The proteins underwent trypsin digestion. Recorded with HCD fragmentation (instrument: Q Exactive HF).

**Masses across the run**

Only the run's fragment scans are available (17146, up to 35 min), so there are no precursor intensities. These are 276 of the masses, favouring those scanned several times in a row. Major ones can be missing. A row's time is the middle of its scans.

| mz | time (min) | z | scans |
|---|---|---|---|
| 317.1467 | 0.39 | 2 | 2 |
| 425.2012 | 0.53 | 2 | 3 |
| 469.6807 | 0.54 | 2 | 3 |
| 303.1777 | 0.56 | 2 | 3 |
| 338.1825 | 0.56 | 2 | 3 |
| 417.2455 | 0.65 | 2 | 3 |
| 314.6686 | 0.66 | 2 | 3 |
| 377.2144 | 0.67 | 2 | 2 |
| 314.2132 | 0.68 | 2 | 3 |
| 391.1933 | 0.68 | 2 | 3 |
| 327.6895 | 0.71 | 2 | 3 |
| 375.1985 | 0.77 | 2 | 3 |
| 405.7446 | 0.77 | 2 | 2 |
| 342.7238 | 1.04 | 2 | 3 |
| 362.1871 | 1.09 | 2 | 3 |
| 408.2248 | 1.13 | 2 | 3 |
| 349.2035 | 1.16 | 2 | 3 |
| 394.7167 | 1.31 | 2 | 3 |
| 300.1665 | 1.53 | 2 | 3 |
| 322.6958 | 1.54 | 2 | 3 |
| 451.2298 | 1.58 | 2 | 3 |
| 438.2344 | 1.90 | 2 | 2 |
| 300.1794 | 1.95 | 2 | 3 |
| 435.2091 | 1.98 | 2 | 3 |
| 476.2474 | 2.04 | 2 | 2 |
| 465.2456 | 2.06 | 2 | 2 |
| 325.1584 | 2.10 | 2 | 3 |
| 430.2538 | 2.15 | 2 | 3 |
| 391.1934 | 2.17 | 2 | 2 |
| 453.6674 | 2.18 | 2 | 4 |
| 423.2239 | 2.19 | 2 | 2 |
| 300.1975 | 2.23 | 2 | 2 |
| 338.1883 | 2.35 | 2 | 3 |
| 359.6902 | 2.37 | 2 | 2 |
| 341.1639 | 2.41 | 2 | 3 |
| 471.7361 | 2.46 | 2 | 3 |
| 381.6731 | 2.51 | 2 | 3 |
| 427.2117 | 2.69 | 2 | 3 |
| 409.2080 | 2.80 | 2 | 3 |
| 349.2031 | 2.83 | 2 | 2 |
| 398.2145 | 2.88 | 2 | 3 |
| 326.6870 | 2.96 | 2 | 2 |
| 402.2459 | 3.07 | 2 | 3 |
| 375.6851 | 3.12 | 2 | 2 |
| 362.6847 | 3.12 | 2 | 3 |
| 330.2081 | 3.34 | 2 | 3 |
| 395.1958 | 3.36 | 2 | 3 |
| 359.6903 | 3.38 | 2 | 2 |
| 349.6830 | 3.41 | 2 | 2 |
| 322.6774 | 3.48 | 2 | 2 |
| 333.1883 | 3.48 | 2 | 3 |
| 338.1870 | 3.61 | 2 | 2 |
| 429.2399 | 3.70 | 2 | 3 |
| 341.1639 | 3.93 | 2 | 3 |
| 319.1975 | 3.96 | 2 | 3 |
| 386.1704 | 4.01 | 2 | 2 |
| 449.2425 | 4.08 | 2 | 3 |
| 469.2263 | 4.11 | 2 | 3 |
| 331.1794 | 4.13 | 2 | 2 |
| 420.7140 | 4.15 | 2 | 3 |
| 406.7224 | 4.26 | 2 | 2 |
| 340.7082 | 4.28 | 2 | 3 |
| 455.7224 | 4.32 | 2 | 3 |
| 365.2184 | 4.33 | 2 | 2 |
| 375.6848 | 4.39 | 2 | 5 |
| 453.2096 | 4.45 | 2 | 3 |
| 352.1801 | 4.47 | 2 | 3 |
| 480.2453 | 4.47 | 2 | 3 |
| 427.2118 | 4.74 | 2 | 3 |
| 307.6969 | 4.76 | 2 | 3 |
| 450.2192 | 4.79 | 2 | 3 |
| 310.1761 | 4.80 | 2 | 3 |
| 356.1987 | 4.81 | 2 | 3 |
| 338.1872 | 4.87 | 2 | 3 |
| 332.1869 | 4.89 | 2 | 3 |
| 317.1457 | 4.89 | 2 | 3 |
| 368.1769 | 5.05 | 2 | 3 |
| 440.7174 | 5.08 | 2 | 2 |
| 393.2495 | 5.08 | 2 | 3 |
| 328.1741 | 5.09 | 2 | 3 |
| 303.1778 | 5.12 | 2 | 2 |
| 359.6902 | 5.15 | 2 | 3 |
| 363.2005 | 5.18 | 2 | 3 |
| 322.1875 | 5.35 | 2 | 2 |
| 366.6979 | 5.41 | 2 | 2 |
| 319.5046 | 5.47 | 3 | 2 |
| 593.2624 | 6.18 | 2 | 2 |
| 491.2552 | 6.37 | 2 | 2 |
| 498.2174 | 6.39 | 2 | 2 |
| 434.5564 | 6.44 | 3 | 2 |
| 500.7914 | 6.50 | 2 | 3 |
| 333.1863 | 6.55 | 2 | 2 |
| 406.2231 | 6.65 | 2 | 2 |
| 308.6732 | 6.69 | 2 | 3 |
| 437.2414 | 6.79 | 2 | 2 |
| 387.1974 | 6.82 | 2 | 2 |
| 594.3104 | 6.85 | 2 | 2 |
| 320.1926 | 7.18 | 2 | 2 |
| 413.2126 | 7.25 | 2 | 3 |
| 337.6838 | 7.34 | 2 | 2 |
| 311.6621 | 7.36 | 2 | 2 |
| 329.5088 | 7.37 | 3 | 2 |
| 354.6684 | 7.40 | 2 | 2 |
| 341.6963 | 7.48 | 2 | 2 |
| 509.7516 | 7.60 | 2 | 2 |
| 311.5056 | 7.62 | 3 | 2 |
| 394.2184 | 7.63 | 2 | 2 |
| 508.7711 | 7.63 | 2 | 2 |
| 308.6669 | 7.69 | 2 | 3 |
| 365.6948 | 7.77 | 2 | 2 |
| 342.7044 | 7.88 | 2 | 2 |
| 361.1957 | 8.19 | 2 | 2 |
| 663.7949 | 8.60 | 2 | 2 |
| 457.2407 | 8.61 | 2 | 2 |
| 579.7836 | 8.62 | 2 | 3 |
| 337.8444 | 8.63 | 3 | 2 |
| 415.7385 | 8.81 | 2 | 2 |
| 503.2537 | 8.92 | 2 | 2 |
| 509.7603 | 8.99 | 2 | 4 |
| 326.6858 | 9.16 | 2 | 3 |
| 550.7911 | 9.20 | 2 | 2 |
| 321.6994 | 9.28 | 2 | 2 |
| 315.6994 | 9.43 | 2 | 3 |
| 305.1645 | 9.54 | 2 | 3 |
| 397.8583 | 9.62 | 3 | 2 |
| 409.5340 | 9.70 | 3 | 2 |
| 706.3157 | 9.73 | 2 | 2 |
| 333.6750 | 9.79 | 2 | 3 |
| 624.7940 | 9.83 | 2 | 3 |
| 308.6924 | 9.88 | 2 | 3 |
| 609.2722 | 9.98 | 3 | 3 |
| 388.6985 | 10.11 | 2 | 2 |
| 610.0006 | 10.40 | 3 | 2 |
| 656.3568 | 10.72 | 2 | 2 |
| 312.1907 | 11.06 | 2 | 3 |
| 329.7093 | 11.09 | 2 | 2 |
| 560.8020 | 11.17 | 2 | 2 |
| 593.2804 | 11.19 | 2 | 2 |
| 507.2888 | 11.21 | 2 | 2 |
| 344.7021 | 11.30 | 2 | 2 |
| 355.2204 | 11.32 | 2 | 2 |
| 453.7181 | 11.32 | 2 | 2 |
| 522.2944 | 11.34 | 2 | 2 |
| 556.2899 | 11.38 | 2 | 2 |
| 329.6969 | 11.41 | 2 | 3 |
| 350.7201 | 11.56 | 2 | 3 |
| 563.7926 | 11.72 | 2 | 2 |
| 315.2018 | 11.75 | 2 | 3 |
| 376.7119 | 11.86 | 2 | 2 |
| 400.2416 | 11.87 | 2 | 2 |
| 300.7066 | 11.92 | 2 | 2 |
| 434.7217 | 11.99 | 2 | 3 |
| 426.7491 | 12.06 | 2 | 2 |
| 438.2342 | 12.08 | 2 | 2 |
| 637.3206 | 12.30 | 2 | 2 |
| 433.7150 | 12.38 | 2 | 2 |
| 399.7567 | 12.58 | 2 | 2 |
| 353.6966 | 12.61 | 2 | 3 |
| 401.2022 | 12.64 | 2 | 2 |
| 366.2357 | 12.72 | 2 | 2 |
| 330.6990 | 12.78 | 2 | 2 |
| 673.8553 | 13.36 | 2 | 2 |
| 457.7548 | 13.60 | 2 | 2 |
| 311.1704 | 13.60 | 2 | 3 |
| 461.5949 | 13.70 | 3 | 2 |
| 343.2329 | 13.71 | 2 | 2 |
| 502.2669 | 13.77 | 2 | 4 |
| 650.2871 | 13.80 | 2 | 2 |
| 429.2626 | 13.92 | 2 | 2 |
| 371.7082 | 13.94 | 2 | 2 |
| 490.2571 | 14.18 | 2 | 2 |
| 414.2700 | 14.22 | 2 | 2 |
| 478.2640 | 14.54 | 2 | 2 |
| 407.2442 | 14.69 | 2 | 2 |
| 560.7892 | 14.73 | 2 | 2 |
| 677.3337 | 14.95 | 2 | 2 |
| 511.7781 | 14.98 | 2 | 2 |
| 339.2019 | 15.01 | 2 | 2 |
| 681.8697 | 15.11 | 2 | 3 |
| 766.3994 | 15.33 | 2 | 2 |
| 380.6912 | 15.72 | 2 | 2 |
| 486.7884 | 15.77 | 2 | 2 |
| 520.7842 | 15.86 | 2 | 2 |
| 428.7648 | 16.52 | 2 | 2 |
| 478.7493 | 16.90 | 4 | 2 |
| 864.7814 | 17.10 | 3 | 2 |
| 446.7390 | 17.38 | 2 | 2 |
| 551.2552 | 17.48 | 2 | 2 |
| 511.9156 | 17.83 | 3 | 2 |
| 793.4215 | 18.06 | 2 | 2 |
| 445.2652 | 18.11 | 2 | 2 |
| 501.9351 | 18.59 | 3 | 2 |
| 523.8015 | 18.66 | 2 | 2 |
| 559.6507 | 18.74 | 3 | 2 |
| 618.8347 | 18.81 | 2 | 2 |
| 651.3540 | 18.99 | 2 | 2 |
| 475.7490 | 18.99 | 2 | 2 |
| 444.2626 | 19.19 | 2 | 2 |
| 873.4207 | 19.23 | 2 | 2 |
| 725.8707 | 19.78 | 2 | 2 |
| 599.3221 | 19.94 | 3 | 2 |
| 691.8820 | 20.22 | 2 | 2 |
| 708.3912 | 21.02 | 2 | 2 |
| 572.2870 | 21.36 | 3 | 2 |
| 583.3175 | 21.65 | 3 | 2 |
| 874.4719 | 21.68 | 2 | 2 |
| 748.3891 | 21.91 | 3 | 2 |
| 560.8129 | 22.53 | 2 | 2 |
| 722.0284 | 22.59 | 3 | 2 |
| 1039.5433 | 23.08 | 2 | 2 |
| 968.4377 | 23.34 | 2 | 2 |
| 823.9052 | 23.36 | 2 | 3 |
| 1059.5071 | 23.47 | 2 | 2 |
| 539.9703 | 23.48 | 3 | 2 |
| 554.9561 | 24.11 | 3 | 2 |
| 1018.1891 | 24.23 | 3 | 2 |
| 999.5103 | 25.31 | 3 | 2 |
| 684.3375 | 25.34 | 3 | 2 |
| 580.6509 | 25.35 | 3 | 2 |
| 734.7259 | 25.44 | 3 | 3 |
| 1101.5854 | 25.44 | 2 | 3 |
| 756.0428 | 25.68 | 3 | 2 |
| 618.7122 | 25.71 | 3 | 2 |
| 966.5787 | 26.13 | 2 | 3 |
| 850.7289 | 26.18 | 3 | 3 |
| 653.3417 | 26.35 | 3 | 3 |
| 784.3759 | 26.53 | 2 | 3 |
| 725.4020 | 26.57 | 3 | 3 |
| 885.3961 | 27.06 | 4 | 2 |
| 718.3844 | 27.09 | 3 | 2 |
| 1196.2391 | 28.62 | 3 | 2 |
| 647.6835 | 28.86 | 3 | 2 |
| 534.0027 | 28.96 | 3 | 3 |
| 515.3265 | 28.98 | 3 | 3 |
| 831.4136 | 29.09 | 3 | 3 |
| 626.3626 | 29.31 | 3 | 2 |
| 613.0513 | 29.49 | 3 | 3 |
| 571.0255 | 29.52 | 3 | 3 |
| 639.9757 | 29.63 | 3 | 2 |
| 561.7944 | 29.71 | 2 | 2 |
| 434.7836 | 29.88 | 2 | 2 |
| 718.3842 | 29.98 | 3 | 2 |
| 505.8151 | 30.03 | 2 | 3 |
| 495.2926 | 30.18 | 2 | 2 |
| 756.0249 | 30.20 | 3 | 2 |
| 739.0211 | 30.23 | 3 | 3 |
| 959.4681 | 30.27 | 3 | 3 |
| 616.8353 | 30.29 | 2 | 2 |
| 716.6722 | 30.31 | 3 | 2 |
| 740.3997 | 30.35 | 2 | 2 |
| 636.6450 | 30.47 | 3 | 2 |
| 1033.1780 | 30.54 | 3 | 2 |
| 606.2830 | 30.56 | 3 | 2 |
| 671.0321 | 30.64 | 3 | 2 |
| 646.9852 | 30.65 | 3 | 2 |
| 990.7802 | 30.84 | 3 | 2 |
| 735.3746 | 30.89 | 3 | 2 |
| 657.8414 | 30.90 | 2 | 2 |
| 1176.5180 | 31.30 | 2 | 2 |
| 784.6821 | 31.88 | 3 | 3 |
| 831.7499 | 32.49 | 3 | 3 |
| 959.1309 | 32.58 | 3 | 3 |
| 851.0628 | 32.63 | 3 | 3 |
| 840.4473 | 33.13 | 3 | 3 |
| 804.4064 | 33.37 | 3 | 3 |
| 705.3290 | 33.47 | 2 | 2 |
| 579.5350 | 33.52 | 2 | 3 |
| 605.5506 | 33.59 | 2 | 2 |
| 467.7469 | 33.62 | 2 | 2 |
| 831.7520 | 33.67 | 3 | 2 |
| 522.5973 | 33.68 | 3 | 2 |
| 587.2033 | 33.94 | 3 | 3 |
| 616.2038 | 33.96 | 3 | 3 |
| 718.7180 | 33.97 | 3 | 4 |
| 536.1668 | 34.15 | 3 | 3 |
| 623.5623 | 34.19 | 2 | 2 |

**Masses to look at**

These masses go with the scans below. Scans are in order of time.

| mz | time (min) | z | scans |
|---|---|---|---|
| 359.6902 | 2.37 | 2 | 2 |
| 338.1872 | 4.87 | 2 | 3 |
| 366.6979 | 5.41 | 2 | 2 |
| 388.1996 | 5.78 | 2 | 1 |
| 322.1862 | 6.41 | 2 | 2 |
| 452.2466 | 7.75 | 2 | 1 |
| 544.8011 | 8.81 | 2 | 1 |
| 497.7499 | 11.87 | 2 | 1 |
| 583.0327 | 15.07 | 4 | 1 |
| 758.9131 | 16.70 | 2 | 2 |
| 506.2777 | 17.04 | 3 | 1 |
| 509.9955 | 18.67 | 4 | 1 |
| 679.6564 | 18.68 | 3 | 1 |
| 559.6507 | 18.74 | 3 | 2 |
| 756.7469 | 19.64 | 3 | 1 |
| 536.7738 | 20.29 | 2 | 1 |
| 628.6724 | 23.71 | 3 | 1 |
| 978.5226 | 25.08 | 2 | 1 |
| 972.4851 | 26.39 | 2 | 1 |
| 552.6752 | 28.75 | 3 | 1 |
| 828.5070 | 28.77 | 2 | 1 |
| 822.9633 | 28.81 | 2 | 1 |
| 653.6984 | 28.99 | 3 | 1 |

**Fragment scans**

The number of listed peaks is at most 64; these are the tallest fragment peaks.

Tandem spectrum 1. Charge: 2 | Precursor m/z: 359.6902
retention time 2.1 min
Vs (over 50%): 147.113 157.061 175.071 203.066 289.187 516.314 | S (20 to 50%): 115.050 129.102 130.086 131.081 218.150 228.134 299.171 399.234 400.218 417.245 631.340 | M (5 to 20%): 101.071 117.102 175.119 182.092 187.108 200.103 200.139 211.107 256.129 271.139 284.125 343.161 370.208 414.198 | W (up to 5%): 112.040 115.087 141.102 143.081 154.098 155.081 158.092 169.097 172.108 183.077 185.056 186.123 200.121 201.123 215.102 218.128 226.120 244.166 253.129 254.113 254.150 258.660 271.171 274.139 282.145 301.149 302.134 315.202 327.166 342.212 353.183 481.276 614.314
Peak identities: 147.11: y1 +K | 218.15: y2 +A | 289.19: y3 +A | 417.25: y4 +Q | 516.31: y5 +V | 258.66: y5 2+ | 631.34: y6 +D | 203.07: b2 +SD | 302.13: b3 +V | 129.10: y1-H2O | 130.09: y1-NH3 | 200.14: y2-H2O | 201.12: y2-NH3 | 399.23: y4-H2O | 400.22: y4-NH3 | 614.31: y6-NH3 | 185.06: b2-H2O | 284.13: b3-H2O | 175.07: a2 | 274.14: a3 | 115.09: internal AA-CO | 143.08: internal AA | 172.11: internal QA-CO | 187.11: internal DV-CO | 200.10: internal QA | 215.10: internal DV | 228.13: internal VQ | 271.14: internal QAA | 299.17: internal VQA | 343.16: internal DVQ | 370.21: internal VQAA | 414.20: internal DVQA | 101.07: Imm-Q
Proposed sequence: SDVQAAK
Estimated confidence: 99%

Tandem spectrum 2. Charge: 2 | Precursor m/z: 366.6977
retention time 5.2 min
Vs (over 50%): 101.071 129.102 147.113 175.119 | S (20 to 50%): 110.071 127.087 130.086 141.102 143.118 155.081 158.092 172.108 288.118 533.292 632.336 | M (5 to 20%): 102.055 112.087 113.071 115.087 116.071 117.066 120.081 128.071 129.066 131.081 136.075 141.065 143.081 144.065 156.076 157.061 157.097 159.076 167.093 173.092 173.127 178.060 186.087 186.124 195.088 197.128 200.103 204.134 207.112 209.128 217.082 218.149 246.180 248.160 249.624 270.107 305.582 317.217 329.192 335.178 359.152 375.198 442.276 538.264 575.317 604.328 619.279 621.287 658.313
Peak identities: 147.11: y1 +K | 246.18: y2 +V | 317.22: y3 +A | 533.29: y5 +SE | 604.33: y6 +A | 129.07: b1 +(cam)-A | 200.10: b2 +A | 129.10: y1-H2O | 130.09: y1-NH3 | 101.07: a1 | 172.11: a2 | 270.11: internal ASE-H2O | 288.12: internal ASE | 102.06: Imm-E
Proposed sequence: (cam)-AASEAVK
Estimated confidence: 80%
Other contenders: another sequence or form 20%

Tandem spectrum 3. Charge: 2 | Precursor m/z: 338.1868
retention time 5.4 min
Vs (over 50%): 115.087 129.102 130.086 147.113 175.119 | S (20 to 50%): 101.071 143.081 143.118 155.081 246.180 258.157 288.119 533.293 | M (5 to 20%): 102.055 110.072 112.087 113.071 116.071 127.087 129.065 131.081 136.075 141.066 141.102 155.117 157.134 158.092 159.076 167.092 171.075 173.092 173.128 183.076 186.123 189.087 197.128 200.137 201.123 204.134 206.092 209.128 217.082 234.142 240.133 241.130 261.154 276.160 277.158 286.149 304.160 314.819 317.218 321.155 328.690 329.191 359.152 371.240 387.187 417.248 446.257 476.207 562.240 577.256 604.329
Peak identities: 147.11: y1 +K | 246.18: y2 +V | 317.22: y3 +A | 446.26: y4 +E | 533.29: y5 +S | 604.33: y6 +A | 143.08: b2 +AA | 359.15: b4 +SE | 129.10: y1-H2O | 130.09: y1-NH3 | 115.09: a2 | 288.12: internal ASE | 387.19: internal SEAV | 102.06: Imm-E
Proposed sequence: AASEAVK
Estimated confidence: 99%

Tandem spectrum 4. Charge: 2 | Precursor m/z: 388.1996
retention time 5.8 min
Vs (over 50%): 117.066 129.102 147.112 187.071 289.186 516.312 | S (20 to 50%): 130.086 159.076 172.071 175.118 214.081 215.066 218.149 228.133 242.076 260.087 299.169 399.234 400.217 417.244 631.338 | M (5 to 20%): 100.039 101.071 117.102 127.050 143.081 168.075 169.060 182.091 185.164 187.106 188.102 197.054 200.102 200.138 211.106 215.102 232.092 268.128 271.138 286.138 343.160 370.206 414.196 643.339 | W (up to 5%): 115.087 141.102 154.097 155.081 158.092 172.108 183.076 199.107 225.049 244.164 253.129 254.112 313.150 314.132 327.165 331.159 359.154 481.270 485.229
Compared with scan 1, this peptide measures about 57.02 Da heavier. Shared peaks include scan 1's y1, y2, y3, y4, y5 and y6. Shifted by that mass: that scan's b2 to 260.09, b3 to 359.15.
Peak identities: 147.11: y1 +K | 218.15: y2 +A | 289.19: y3 +A | 417.24: y4 +Q | 516.31: y5 +V | 631.34: y6 +D | 260.09: b2 +(cam)-SD | 359.15: b3 +V | 129.10: y1-H2O | 130.09: y1-NH3 | 200.14: y2-H2O | 399.23: y4-H2O | 400.22: y4-NH3 | 242.08: b2-H2O | 117.07: a1 | 232.09: a2 | 331.16: a3 | 115.09: internal AA-CO | 143.08: internal AA | 172.11: internal QA-CO | 187.11: internal DV-CO | 200.10: internal QA | 215.10: internal DV | 228.13: internal VQ | 271.14: internal QAA | 299.17: internal VQA | 343.16: internal DVQ | 370.21: internal VQAA | 414.20: internal DVQA | 101.07: Imm-Q
Proposed sequence: (cam)-SDVQAAK
Estimated confidence: 90%

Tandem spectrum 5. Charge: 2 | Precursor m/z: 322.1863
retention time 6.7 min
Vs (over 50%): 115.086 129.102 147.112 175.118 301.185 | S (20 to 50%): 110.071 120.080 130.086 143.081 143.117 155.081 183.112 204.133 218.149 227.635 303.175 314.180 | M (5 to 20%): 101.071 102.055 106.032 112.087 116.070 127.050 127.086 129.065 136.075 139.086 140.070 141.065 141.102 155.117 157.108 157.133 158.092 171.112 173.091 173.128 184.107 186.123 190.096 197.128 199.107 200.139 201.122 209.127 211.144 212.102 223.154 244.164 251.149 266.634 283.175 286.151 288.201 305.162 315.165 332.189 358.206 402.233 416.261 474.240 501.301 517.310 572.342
Peak identities: nothing assigned
Proposed sequence: unassigned

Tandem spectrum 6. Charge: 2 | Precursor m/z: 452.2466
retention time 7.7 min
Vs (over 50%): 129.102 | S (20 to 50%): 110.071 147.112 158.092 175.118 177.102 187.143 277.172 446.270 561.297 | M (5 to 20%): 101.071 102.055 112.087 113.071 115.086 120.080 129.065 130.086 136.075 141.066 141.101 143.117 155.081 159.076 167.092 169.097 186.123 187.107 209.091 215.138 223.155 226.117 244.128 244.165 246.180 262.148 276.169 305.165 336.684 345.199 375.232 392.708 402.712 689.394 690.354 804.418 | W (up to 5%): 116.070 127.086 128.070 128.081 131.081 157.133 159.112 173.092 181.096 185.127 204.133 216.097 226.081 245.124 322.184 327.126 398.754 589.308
Peak identities: 175.12: y1 +R | 262.15: y2 +S | 375.23: y3 +I | 446.27: y4 +A | 561.30: y5 +D | 689.39: y6 +K | 345.20: y6 2+ | 804.42: y7 +D | 402.71: y7 2+ | 158.09: y1-NH3 | 245.12: y2-NH3 | 336.68: y6-NH3 2+ | 187.11: a2 | 112.09: Imm-R-NH3
Proposed sequence: VDKDAISR
Estimated confidence: 99%

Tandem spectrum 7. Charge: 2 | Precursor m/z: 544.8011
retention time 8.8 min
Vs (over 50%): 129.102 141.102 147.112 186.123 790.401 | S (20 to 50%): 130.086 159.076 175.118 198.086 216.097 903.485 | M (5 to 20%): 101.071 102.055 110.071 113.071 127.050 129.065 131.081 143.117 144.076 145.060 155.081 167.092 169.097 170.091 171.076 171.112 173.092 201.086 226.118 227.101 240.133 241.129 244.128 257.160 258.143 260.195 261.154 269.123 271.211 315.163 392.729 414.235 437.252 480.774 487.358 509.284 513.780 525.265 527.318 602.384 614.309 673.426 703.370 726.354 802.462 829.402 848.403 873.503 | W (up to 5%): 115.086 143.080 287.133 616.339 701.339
Peak identities: 147.11: y1 +K | 260.20: y2 +I | 487.36: y4 +KV | 602.38: y5 +D | 673.43: y6 +A | 802.46: y7 +E | 873.50: y8 +A | 437.25: y8 2+ | 480.77: y9 2+ +S | 509.28: y10 2+ +G | 129.07: b2 +AG | 216.10: b3 +S | 287.13: b4 +A | 829.40: b9 | 129.10: y1-H2O | 130.09: y1-NH3 | 392.73: y7-H2O 2+ | 198.09: b3-H2O | 269.12: b4-H2O | 101.07: a2 | 315.16: internal ADK | 414.24: internal ADKV | 102.06: Imm-E
Proposed sequence: AGSAEADKVIK
Estimated confidence: 99%

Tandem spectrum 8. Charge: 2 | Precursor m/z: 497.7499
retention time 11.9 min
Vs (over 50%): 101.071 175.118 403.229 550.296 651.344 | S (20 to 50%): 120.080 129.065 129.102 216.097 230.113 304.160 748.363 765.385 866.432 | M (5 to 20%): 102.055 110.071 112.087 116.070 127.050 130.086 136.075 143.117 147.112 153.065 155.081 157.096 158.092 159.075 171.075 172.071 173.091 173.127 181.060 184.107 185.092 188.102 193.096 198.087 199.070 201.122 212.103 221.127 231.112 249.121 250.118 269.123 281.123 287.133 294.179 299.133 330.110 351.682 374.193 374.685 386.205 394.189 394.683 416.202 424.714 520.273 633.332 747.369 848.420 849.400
Peak identities: 175.12: y1 +R | 304.16: y2 +E | 403.23: y3 +V | 550.30: y4 +F | 651.34: y5 +T | 765.39: y6 +N | 866.43: y7 +T | 129.07: b2 +GA | 230.11: b3 +T | 158.09: y1-NH3 | 287.13: y2-NH3 | 386.21: y3-NH3 | 633.33: y5-H2O | 747.37: y6-H2O | 748.36: y6-NH3 | 374.19: y6-H2O 2+ | 374.69: y6-NH3 2+ | 848.42: y7-H2O | 849.40: y7-NH3 | 424.71: y7-H2O 2+ | 212.10: b3-H2O | 101.07: a2 | 155.08: internal AT-H2O | 173.09: internal AT | 188.10: internal TN-CO | 198.09: internal TN-H2O | 216.10: internal TN | 221.13: internal TF-CO | 231.11: internal TF-H2O | 249.12: internal TF | 102.06: Imm-E | 112.09: Imm-R-NH3 | 120.08: Imm-F
Proposed sequence: GATNTFVER
Estimated confidence: 99%

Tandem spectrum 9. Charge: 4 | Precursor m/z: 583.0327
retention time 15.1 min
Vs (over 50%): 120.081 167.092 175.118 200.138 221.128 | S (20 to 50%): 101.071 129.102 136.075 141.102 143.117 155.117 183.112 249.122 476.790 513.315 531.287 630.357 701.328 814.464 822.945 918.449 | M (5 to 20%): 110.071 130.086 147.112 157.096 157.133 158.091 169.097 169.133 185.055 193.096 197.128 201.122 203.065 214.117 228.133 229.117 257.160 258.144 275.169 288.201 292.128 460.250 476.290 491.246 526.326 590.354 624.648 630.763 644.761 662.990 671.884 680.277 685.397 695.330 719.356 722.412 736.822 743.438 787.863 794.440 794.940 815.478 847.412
Peak identities: 175.12: y1 +R | 460.25: y4 +GID | 531.29: y5 +A | 630.36: y6 +V | 743.44: y7 +L | 624.65: y17 3+ | 662.99: y18 3+ +D | 701.33: y19 3+ +D | 228.13: b2 +NI | 158.09: y1-NH3 | 200.14: a2 | 110.07: Imm-H | 136.08: Imm-Y
Proposed sequence: NIDDGTSDRPYSH(cam)ALVAGIDR
Estimated confidence: 25%
Other contenders: (cam)-NIDDGTSDRPYSHALVAGIDR 5%; another sequence or form 70%
The doubt is over which residue is modified.

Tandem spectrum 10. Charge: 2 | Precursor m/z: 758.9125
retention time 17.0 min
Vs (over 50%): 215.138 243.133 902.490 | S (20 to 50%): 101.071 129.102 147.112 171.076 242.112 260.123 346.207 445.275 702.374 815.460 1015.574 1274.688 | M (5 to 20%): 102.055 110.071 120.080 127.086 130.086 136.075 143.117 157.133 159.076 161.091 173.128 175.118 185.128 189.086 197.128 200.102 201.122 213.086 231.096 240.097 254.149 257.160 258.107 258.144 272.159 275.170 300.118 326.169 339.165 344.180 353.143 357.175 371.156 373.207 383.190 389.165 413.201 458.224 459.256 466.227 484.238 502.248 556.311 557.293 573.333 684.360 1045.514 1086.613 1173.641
Peak identities: 147.11: y1 +K | 275.17: y2 +Q | 346.21: y3 +A | 445.28: y4 +V | 573.33: y5 +Q | 902.49: y8 +SLE | 1015.57: y9 +L | 1086.61: y10 +A | 1173.64: y11 +S | 1274.69: y12 +T | 243.13: b2 +IE | 344.18: b3 +T | 502.25: b5 +SA | 129.10: y1-H2O | 130.09: y1-NH3 | 257.16: y2-H2O | 258.14: y2-NH3 | 556.31: y5-NH3 | 326.17: b3-H2O | 413.20: b4-H2O | 484.24: b5-H2O | 684.36: b7-H2O | 215.14: a2 | 157.13: internal AL-CO | 159.08: internal SA | 161.09: internal TS-CO | 171.08: internal TS-H2O | 173.13: internal LS-CO | 185.13: internal AL | 189.09: internal TS | 200.10: internal AQ | 201.12: internal LS | 213.09: internal ET-H2O | 231.10: internal ET | 240.10: internal EQ-H2O | 242.11: internal TSA-H2O | 254.15: internal SAL-H2O | 258.11: internal EQ | 260.12: internal TSA | 272.16: internal SAL | 339.17: internal EQV-H2O | 357.18: internal EQV | 373.21: internal TSAL | 389.17: internal ETSA | 458.22: internal SLEQ | 101.07: Imm-Q | 102.06: Imm-E
Proposed sequence: IETSALSLEQVAQK
Estimated confidence: 99%

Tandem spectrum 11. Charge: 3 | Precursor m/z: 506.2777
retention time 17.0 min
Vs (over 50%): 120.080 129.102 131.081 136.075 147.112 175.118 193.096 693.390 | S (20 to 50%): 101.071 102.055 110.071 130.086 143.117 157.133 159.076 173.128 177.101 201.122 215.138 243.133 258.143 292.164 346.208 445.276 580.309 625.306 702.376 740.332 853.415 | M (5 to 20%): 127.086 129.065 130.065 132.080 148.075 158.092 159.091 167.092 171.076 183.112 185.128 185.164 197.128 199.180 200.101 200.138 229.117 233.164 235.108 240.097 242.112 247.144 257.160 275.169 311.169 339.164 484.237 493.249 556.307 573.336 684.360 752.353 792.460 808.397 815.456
The same neutral mass as scan 10, in a different charge state and at about the same time. Recurring here: scan 10's b2, y1, y2, y3, y4 and y5.
Peak identities: 147.11: y1 +K | 275.17: y2 +Q | 346.21: y3 +A | 445.28: y4 +V | 573.34: y5 +Q | 243.13: b2 +IE | 702.38: b7 | 815.46: b8 +L | 129.10: y1-H2O | 130.09: y1-NH3 | 257.16: y2-H2O | 258.14: y2-NH3 | 556.31: y5-NH3 | 484.24: b5-H2O | 684.36: b7-H2O | 215.14: a2 | 101.07: Imm-Q | 102.06: Imm-E
Proposed sequence: IETSALSLEQVAQK
Estimated confidence: 99%

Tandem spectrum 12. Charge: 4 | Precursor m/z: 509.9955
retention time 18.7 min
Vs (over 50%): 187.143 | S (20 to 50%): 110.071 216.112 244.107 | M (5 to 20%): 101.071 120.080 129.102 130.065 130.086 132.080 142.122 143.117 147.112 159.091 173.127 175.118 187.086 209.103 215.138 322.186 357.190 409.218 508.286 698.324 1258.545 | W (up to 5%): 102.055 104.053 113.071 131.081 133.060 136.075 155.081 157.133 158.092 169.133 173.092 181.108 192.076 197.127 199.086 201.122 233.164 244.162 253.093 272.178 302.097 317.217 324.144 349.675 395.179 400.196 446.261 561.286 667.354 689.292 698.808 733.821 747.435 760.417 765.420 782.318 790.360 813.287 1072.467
Peak identities: 147.11: y1 +K | 317.22: y3 +GI | 446.26: y4 +E | 561.29: y5 +D | 349.68: y6 2+ +H | 1072.47: y9 +NEM | 1258.55: y10 +W | 733.82: y12 2+ +AH | 790.36: y13 2+ +I | 215.14: b2 +TI | 129.10: y1-H2O | 130.09: y1-NH3 | 197.13: b2-H2O | 187.14: a2 | 244.16: a3 | 181.11: internal AH-CO | 209.10: internal AH | 216.11: internal GW-CO | 244.11: internal GW | 253.09: internal HD | 302.10: internal DEG | 322.19: internal IAH | 324.14: internal HW | 357.19: internal IGW | 395.18: internal AHW | 102.06: Imm-E | 104.05: Imm-M | 110.07: Imm-H | 159.09: Imm-W
Proposed sequence: TIGWIAHWNEMHDEGIK
Estimated confidence: 99%

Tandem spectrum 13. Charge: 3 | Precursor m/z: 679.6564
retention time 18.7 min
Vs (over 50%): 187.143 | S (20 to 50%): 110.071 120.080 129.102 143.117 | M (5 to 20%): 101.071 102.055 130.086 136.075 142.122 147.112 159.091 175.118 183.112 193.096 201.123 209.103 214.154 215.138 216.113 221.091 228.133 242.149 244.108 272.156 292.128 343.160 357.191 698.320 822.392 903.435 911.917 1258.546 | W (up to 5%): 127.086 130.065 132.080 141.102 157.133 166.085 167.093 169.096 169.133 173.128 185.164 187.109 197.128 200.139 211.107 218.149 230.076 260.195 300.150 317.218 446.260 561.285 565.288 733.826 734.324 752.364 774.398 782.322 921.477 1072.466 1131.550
The same neutral mass as scan 12, in a different charge state and at about the same time. Shared peaks include that scan's b2, y1, y3, y4, y5, y9, y10 and y12 2+.
Peak identities: 147.11: y1 +K | 260.20: y2 +I | 317.22: y3 +G | 446.26: y4 +E | 561.29: y5 +D | 1072.47: y9 | 1258.55: y10 +W | 733.83: y12 2+ +AH | 911.92: y15 2+ +GWI | 215.14: b2 +TI | 272.16: b3 +G | 129.10: y1-H2O | 130.09: y1-NH3 | 197.13: b2-H2O | 187.14: a2 | 209.10: internal AH | 216.11: internal GW-CO | 244.11: internal GW | 357.19: internal IGW | 102.06: Imm-E | 110.07: Imm-H | 159.09: Imm-W | 734.32: y12 2+ iso1
Proposed sequence: TIGWIAHWNEMHDEGIK
Estimated confidence: 99%

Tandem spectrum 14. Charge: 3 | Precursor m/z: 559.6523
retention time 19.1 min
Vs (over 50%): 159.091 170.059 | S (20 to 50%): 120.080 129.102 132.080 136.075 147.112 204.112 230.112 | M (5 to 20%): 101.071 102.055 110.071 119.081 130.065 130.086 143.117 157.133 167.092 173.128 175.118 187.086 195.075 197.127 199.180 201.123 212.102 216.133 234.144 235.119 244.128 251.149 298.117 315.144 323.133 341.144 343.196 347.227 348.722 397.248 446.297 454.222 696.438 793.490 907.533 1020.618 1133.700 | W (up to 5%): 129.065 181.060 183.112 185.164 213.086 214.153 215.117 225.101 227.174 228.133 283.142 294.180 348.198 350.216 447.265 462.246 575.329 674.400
Peak identities: 147.11: y1 +K | 234.14: y2 +S | 347.23: y3 +L | 446.30: y4 +V | 696.44: y6 +HI | 348.72: y6 2+ | 793.49: y7 +P | 397.25: y7 2+ | 907.53: y8 +N | 1020.62: y9 +I | 1133.70: y10 +L | 315.14: b2 +WQ | 129.10: y1-H2O | 130.09: y1-NH3 | 216.13: y2-H2O | 298.12: b2-NH3 | 343.20: internal TQL | 350.22: internal HIV | 462.25: internal INPH | 101.07: Imm-Q | 110.07: Imm-H | 159.09: Imm-W
Proposed sequence: WQTQLINPHIVLSK
Estimated confidence: 99%

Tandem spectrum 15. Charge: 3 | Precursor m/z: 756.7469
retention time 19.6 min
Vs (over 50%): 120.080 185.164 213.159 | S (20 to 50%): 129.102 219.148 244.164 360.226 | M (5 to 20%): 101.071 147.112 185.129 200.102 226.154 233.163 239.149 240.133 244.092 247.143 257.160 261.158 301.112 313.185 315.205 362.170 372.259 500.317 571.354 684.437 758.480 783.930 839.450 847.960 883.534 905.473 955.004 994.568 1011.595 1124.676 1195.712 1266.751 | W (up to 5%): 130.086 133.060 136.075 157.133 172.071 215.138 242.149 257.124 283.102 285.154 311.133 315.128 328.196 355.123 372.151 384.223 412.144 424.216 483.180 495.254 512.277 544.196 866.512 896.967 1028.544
Peak identities: 147.11: y1 +K | 244.16: y2 +P | 372.26: y3 +K | 500.32: y4 +Q | 571.35: y5 +A | 684.44: y6 +L | 883.53: y8 +QA | 1011.60: y9 +Q | 1124.68: y10 +L | 1195.71: y11 +A | 1266.75: y12 +A | 783.93: y15 2+ +GNE | 847.96: y16 2+ +Q | 905.47: y17 2+ +D | 955.00: y18 2+ +V | 1028.54: y19 2+ +F | 213.16: b2 +VL | 360.23: b3 +F | 129.10: y1-H2O | 130.09: y1-NH3 | 226.15: y2-H2O | 242.15: y4-NH3 2+ | 866.51: y8-NH3 | 994.57: y9-NH3 | 839.45: y16-NH3 2+ | 896.97: y17-NH3 2+ | 185.16: a2 | 157.13: internal AL-CO | 172.07: internal GN | 185.13: internal AL | 200.10: internal QA | 219.15: internal FV-CO | 233.16: internal LF-CO | 244.09: internal DQ | 247.14: internal FV | 257.12: internal QQ | 257.16: internal QK | 261.16: internal LF | 301.11: internal DQG | 313.19: internal ALQ | 315.13: internal NEA | 328.20: internal AQK | 362.17: internal FVD | 372.15: internal GNEA | 384.22: internal AALQ | 101.07: Imm-Q | 120.08: Imm-F
Proposed sequence: VLFVDQGNEAALQQALAQKPK
Estimated confidence: 99%

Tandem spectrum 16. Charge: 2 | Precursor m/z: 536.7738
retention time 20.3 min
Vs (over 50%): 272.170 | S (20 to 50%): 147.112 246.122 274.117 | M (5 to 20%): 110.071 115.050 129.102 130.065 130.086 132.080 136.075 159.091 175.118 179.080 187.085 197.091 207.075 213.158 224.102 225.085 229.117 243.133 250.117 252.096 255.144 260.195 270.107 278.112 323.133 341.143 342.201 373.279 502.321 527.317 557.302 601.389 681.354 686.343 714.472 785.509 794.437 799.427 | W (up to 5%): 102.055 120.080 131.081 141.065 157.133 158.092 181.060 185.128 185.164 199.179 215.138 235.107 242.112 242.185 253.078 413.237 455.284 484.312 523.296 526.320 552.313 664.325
Peak identities: 175.12: y1 +R | 272.17: y2 +P | 557.30: y5 +GLD | 799.43: y7 +LE | 274.12: b2 +SW | 686.34: b6 | 158.09: y1-NH3 | 255.14: y2-NH3 | 246.12: a2 | 413.24: internal LEGL | 102.06: Imm-E | 159.09: Imm-W
Proposed sequence: SWLEGLDPR
Estimated confidence: 99%

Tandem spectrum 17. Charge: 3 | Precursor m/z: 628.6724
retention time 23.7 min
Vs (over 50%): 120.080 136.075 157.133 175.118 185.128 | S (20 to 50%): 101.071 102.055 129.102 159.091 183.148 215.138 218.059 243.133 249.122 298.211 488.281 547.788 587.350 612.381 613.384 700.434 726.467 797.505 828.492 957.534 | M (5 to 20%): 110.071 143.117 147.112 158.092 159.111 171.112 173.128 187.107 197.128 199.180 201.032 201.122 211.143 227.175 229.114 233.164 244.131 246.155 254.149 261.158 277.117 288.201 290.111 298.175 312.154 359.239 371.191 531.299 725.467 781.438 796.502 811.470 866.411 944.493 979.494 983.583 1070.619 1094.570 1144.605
Peak identities: 175.12: y1 +R | 288.20: y2 +L | 781.44: y5 +WH(cam)L | 1094.57: y8 +PTD | 547.79: y8 2+ | 243.13: b2 +LE | 158.09: y1-NH3 | 312.15: b3-H2O | 215.14: a2 | 102.06: Imm-E | 110.07: Imm-H | 120.08: Imm-F | 159.09: Imm-W
Proposed sequence: LESVIFTPTDWH(cam)LLR
Estimated confidence: 40%
Other contenders: another sequence or form 60%

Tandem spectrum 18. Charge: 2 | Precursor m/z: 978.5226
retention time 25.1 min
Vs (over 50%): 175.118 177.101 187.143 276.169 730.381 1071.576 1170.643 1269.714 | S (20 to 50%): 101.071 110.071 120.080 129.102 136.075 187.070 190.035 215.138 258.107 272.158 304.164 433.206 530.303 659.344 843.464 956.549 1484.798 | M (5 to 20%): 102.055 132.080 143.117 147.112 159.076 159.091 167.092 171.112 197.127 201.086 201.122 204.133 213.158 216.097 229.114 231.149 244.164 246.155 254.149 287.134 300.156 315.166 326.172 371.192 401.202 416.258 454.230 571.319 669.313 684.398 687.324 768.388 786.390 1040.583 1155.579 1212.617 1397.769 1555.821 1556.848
Peak identities: 175.12: y1 +R | 246.16: y2 +A | 416.26: y4 +GL | 530.30: y5 +N | 659.34: y6 +E | 730.38: y7 +A | 843.46: y8 +L | 956.55: y9 +L | 1071.58: y10 +D | 1170.64: y11 +V | 1269.71: y12 +V | 1397.77: y13 +Q | 1484.80: y14 +S | 215.14: b2 +TL | 272.16: b3 +G | 401.20: b4 +E | 687.32: b7 +ASQ | 786.39: b8 +V | 197.13: b2-H2O | 254.15: b3-H2O | 454.23: b5-H2O | 669.31: b7-H2O | 768.39: b8-H2O | 187.14: a2 | 244.16: a3 | 143.12: internal LG-CO | 159.08: internal AS | 171.11: internal LG | 187.07: internal GE | 201.09: internal EA | 216.10: internal SQ | 258.11: internal GEA | 287.13: internal ASQ | 300.16: internal LGE | 315.17: internal SQV | 371.19: internal LGEA | 101.07: Imm-Q | 102.06: Imm-E
Proposed sequence: TLGEASQVVDLLAENGLAR
Estimated confidence: 99%

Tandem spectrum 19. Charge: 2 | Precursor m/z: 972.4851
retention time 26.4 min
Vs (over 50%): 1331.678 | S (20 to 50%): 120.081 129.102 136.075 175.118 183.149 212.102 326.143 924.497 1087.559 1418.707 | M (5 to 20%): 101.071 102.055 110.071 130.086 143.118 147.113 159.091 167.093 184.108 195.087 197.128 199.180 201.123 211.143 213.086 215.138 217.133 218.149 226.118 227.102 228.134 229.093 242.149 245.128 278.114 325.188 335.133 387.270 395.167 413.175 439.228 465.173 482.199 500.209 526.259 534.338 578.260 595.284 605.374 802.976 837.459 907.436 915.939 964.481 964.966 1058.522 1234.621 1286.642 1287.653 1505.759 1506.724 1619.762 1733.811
Peak identities: 175.12: y1 +R | 387.27: y3 +LV | 534.34: y4 +F | 605.37: y5 +A | 837.46: y7 +TM | 924.50: y8 +S | 1087.56: y9 +Y | 1234.62: y10 +F | 1331.68: y11 +P | 1418.71: y12 +S | 1619.76: y14 +NS | 1733.81: y15 +N | 915.94: y16 2+ +P | 211.14: b2 +LP | 325.19: b3 +N | 439.23: b4 +N | 526.26: b5 +S | 907.44: y16-NH3 2+ | 595.28: b6-H2O | 183.15: a2 | 184.11: internal PN-CO | 212.10: internal PN | 217.13: internal PF-CO | 229.09: internal NN | 245.13: internal PF | 326.14: internal PNN | 413.18: internal PNNS | 500.21: internal PNNSS | 120.08: Imm-F | 136.08: Imm-Y
Proposed sequence: LPNNSSPFYSTMAFLVR
Estimated confidence: 99%

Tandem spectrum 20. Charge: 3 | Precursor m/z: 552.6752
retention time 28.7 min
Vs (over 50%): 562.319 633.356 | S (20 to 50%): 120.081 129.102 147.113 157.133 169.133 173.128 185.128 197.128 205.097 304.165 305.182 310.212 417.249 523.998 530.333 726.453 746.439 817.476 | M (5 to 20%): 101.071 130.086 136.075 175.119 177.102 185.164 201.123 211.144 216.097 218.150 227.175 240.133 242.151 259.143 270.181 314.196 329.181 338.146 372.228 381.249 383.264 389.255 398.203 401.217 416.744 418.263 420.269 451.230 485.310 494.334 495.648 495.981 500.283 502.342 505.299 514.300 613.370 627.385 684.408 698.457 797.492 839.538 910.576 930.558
Peak identities: 147.11: y1 +K | 218.15: y2 +A | 305.18: y3 +S | 418.26: y4 +L | 505.30: y5 +S | 562.32: y6 +G | 633.36: y7 +A | 746.44: y8 +I | 817.48: y9 +A | 930.56: y10 +L | 205.10: b2 +FG | 304.17: b3 +V | 417.25: b4 +I | 530.33: b5 +L | 627.39: b6 +P | 726.45: b7 +V | 839.54: b8 +L | 910.58: b9 +A | 129.10: y1-H2O | 130.09: y1-NH3 | 201.12: y2-NH3 | 177.10: a2 | 389.26: a4 | 502.34: a5 | 698.46: a7 | 157.13: internal LA-CO | 169.13: internal PV-CO | 185.13: internal LA | 197.13: internal PV | 211.14: internal LP | 216.10: internal AGS | 227.18: internal IL | 242.15: internal IAG | 270.18: internal GVI | 310.21: internal LPV | 329.18: internal IAGS | 381.25: internal PVLA | 383.26: internal GVIL | 494.33: internal PVLAI | 120.08: Imm-F
Proposed sequence: FGVILPVLAIAGSLSAK
Estimated confidence: 99%

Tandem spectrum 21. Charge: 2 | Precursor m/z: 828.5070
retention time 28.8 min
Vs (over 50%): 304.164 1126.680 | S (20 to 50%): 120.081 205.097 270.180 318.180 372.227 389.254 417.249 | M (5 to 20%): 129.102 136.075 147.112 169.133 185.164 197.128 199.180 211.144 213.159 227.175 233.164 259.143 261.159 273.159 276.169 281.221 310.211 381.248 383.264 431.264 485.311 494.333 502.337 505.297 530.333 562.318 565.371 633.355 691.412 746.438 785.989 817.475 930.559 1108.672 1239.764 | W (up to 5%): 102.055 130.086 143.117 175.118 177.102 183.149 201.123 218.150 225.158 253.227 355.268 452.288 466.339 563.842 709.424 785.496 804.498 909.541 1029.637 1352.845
Same neutral mass as scan 20, in a different charge state and at about the same time. The peaks in common include scan 20's y1, y2, y5, y6, y7, y8, y9 and y10.
Peak identities: 147.11: y1 +K | 218.15: y2 +A | 505.30: y5 +SLS | 562.32: y6 +G | 633.36: y7 +A | 746.44: y8 +I | 817.48: y9 +A | 930.56: y10 +L | 1126.68: y12 +PV | 563.84: y12 2+ | 1239.76: y13 +L | 1352.85: y14 +I | 205.10: b2 +FG | 304.16: b3 +V | 417.25: b4 +I | 530.33: b5 +L | 129.10: y1-H2O | 130.09: y1-NH3 | 201.12: y2-NH3 | 1108.67: y12-H2O | 177.10: a2 | 276.17: a3 | 389.25: a4 | 502.34: a5 | 169.13: internal PV-CO | 183.15: internal LP-CO | 185.16: internal VI-CO | 197.13: internal PV | 199.18: internal IL-CO | 211.14: internal LP | 213.16: internal VI | 227.18: internal IL | 270.18: internal GVI | 310.21: internal LPV | 381.25: internal PVLA | 383.26: internal GVIL | 494.33: internal PVLAI | 565.37: internal PVLAIA | 120.08: Imm-F
Proposed sequence: FGVILPVLAIAGSLSAK
Estimated confidence: 99%

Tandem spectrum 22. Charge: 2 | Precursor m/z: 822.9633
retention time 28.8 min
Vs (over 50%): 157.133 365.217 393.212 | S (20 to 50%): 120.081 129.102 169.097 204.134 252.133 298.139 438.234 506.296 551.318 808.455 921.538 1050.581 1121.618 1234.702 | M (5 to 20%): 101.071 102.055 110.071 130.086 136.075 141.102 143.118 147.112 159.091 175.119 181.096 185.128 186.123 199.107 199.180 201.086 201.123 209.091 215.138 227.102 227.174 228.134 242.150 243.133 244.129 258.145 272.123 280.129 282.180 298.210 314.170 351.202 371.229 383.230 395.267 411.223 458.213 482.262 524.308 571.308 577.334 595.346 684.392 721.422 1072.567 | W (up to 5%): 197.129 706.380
Peak identities: 147.11: y1 +K | 204.13: y2 +G | 351.20: y3 +F | 438.23: y4 +S | 551.32: y5 +I | 721.42: y7 +GI | 808.46: y8 +S | 921.54: y9 +I | 1050.58: y10 +E | 1121.62: y11 +A | 1234.70: y12 +L | 227.10: b2 +EP | 298.14: b3 +A | 411.22: b4 +I | 524.31: b5 +L | 595.35: b6 +A | 129.10: y1-H2O | 130.09: y1-NH3 | 186.12: y2-H2O | 209.09: b2-H2O | 280.13: b3-H2O | 393.21: b4-H2O | 506.30: b5-H2O | 577.33: b6-H2O | 706.38: b7-H2O | 102.06: a1 | 199.11: a2 | 383.23: a4 | 141.10: internal PA-CO | 157.13: internal AI-CO | 169.10: internal PA | 185.13: internal AI | 199.18: internal IL-CO | 201.09: internal AE | 201.12: internal IS | 215.14: internal EI-CO | 227.17: internal IL | 243.13: internal EI | 258.15: internal ISG | 282.18: internal PAI | 298.21: internal AIL | 314.17: internal LAE | 371.23: internal ISGI | 395.27: internal PAIL | 120.08: Imm-F
Proposed sequence: EPAILAEISGIISFGK
Estimated confidence: 99%

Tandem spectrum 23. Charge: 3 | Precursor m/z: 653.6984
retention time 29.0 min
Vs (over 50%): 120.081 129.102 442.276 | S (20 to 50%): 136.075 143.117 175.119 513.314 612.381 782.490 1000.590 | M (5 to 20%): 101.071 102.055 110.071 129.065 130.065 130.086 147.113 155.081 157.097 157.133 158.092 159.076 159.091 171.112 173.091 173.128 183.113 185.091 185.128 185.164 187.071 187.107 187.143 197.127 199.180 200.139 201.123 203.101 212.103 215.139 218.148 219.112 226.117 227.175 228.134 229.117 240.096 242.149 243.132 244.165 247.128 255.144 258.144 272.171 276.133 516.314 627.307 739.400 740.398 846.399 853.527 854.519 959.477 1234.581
Peak identities: 175.12: y1 +R | 272.17: y2 +P | 442.28: y4 +GL | 513.31: y5 +A | 612.38: y6 +V | 782.49: y8 +GI | 853.53: y9 +A | 1000.59: y10 +F | 157.10: b2 +GV | 846.40: b9 | 959.48: b10 +I | 158.09: y1-NH3 | 255.14: y2-NH3 | 129.10: a2 | 101.07: internal AG-CO | 129.07: internal AG | 143.12: internal GI-CO | 171.11: internal GI | 173.13: internal IS-CO | 183.11: internal IS-H2O | 199.18: internal LI-CO | 201.12: internal IS | 219.11: internal FA | 227.18: internal LI | 228.13: internal VAG | 242.15: internal AGI | 258.14: internal GIS | 276.13: internal FAG | 120.08: Imm-F
Proposed sequence: GVGN(deam)GISM(ox)LIFAGIVAGLPR
Estimated confidence: 85%
Other contenders: another sequence or form 15%

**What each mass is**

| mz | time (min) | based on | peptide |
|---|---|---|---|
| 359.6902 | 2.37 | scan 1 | SDVQAAK |
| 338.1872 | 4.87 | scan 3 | AASEAVK |
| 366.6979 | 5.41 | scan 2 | (cam)-AASEAVK (uncertain) |
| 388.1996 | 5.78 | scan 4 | (cam)-SDVQAAK |
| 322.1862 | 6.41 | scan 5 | not assigned |
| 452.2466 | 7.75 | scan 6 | VDKDAISR |
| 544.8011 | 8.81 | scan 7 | AGSAEADKVIK |
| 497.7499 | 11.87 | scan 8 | GATNTFVER |
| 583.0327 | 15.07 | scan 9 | NIDDGTSDRPYSH(cam)ALVAGIDR (only a guess) |
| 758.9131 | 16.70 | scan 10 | IETSALSLEQVAQK |
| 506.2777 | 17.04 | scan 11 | IETSALSLEQVAQK |
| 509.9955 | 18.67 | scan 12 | TIGWIAHWNEMHDEGIK |
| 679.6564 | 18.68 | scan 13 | TIGWIAHWNEMHDEGIK |
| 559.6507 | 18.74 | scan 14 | WQTQLINPHIVLSK |
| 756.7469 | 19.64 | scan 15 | VLFVDQGNEAALQQALAQKPK |
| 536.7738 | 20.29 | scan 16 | SWLEGLDPR |
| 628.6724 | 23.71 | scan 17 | LESVIFTPTDWH(cam)LLR (only a guess) |
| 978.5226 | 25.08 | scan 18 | TLGEASQVVDLLAENGLAR |
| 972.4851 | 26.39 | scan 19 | LPNNSSPFYSTMAFLVR |
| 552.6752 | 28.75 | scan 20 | FGVILPVLAIAGSLSAK |
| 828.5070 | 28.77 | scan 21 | FGVILPVLAIAGSLSAK |
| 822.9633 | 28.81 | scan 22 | EPAILAEISGIISFGK |
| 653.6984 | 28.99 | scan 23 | GVGN(deam)GISM(ox)LIFAGIVAGLPR |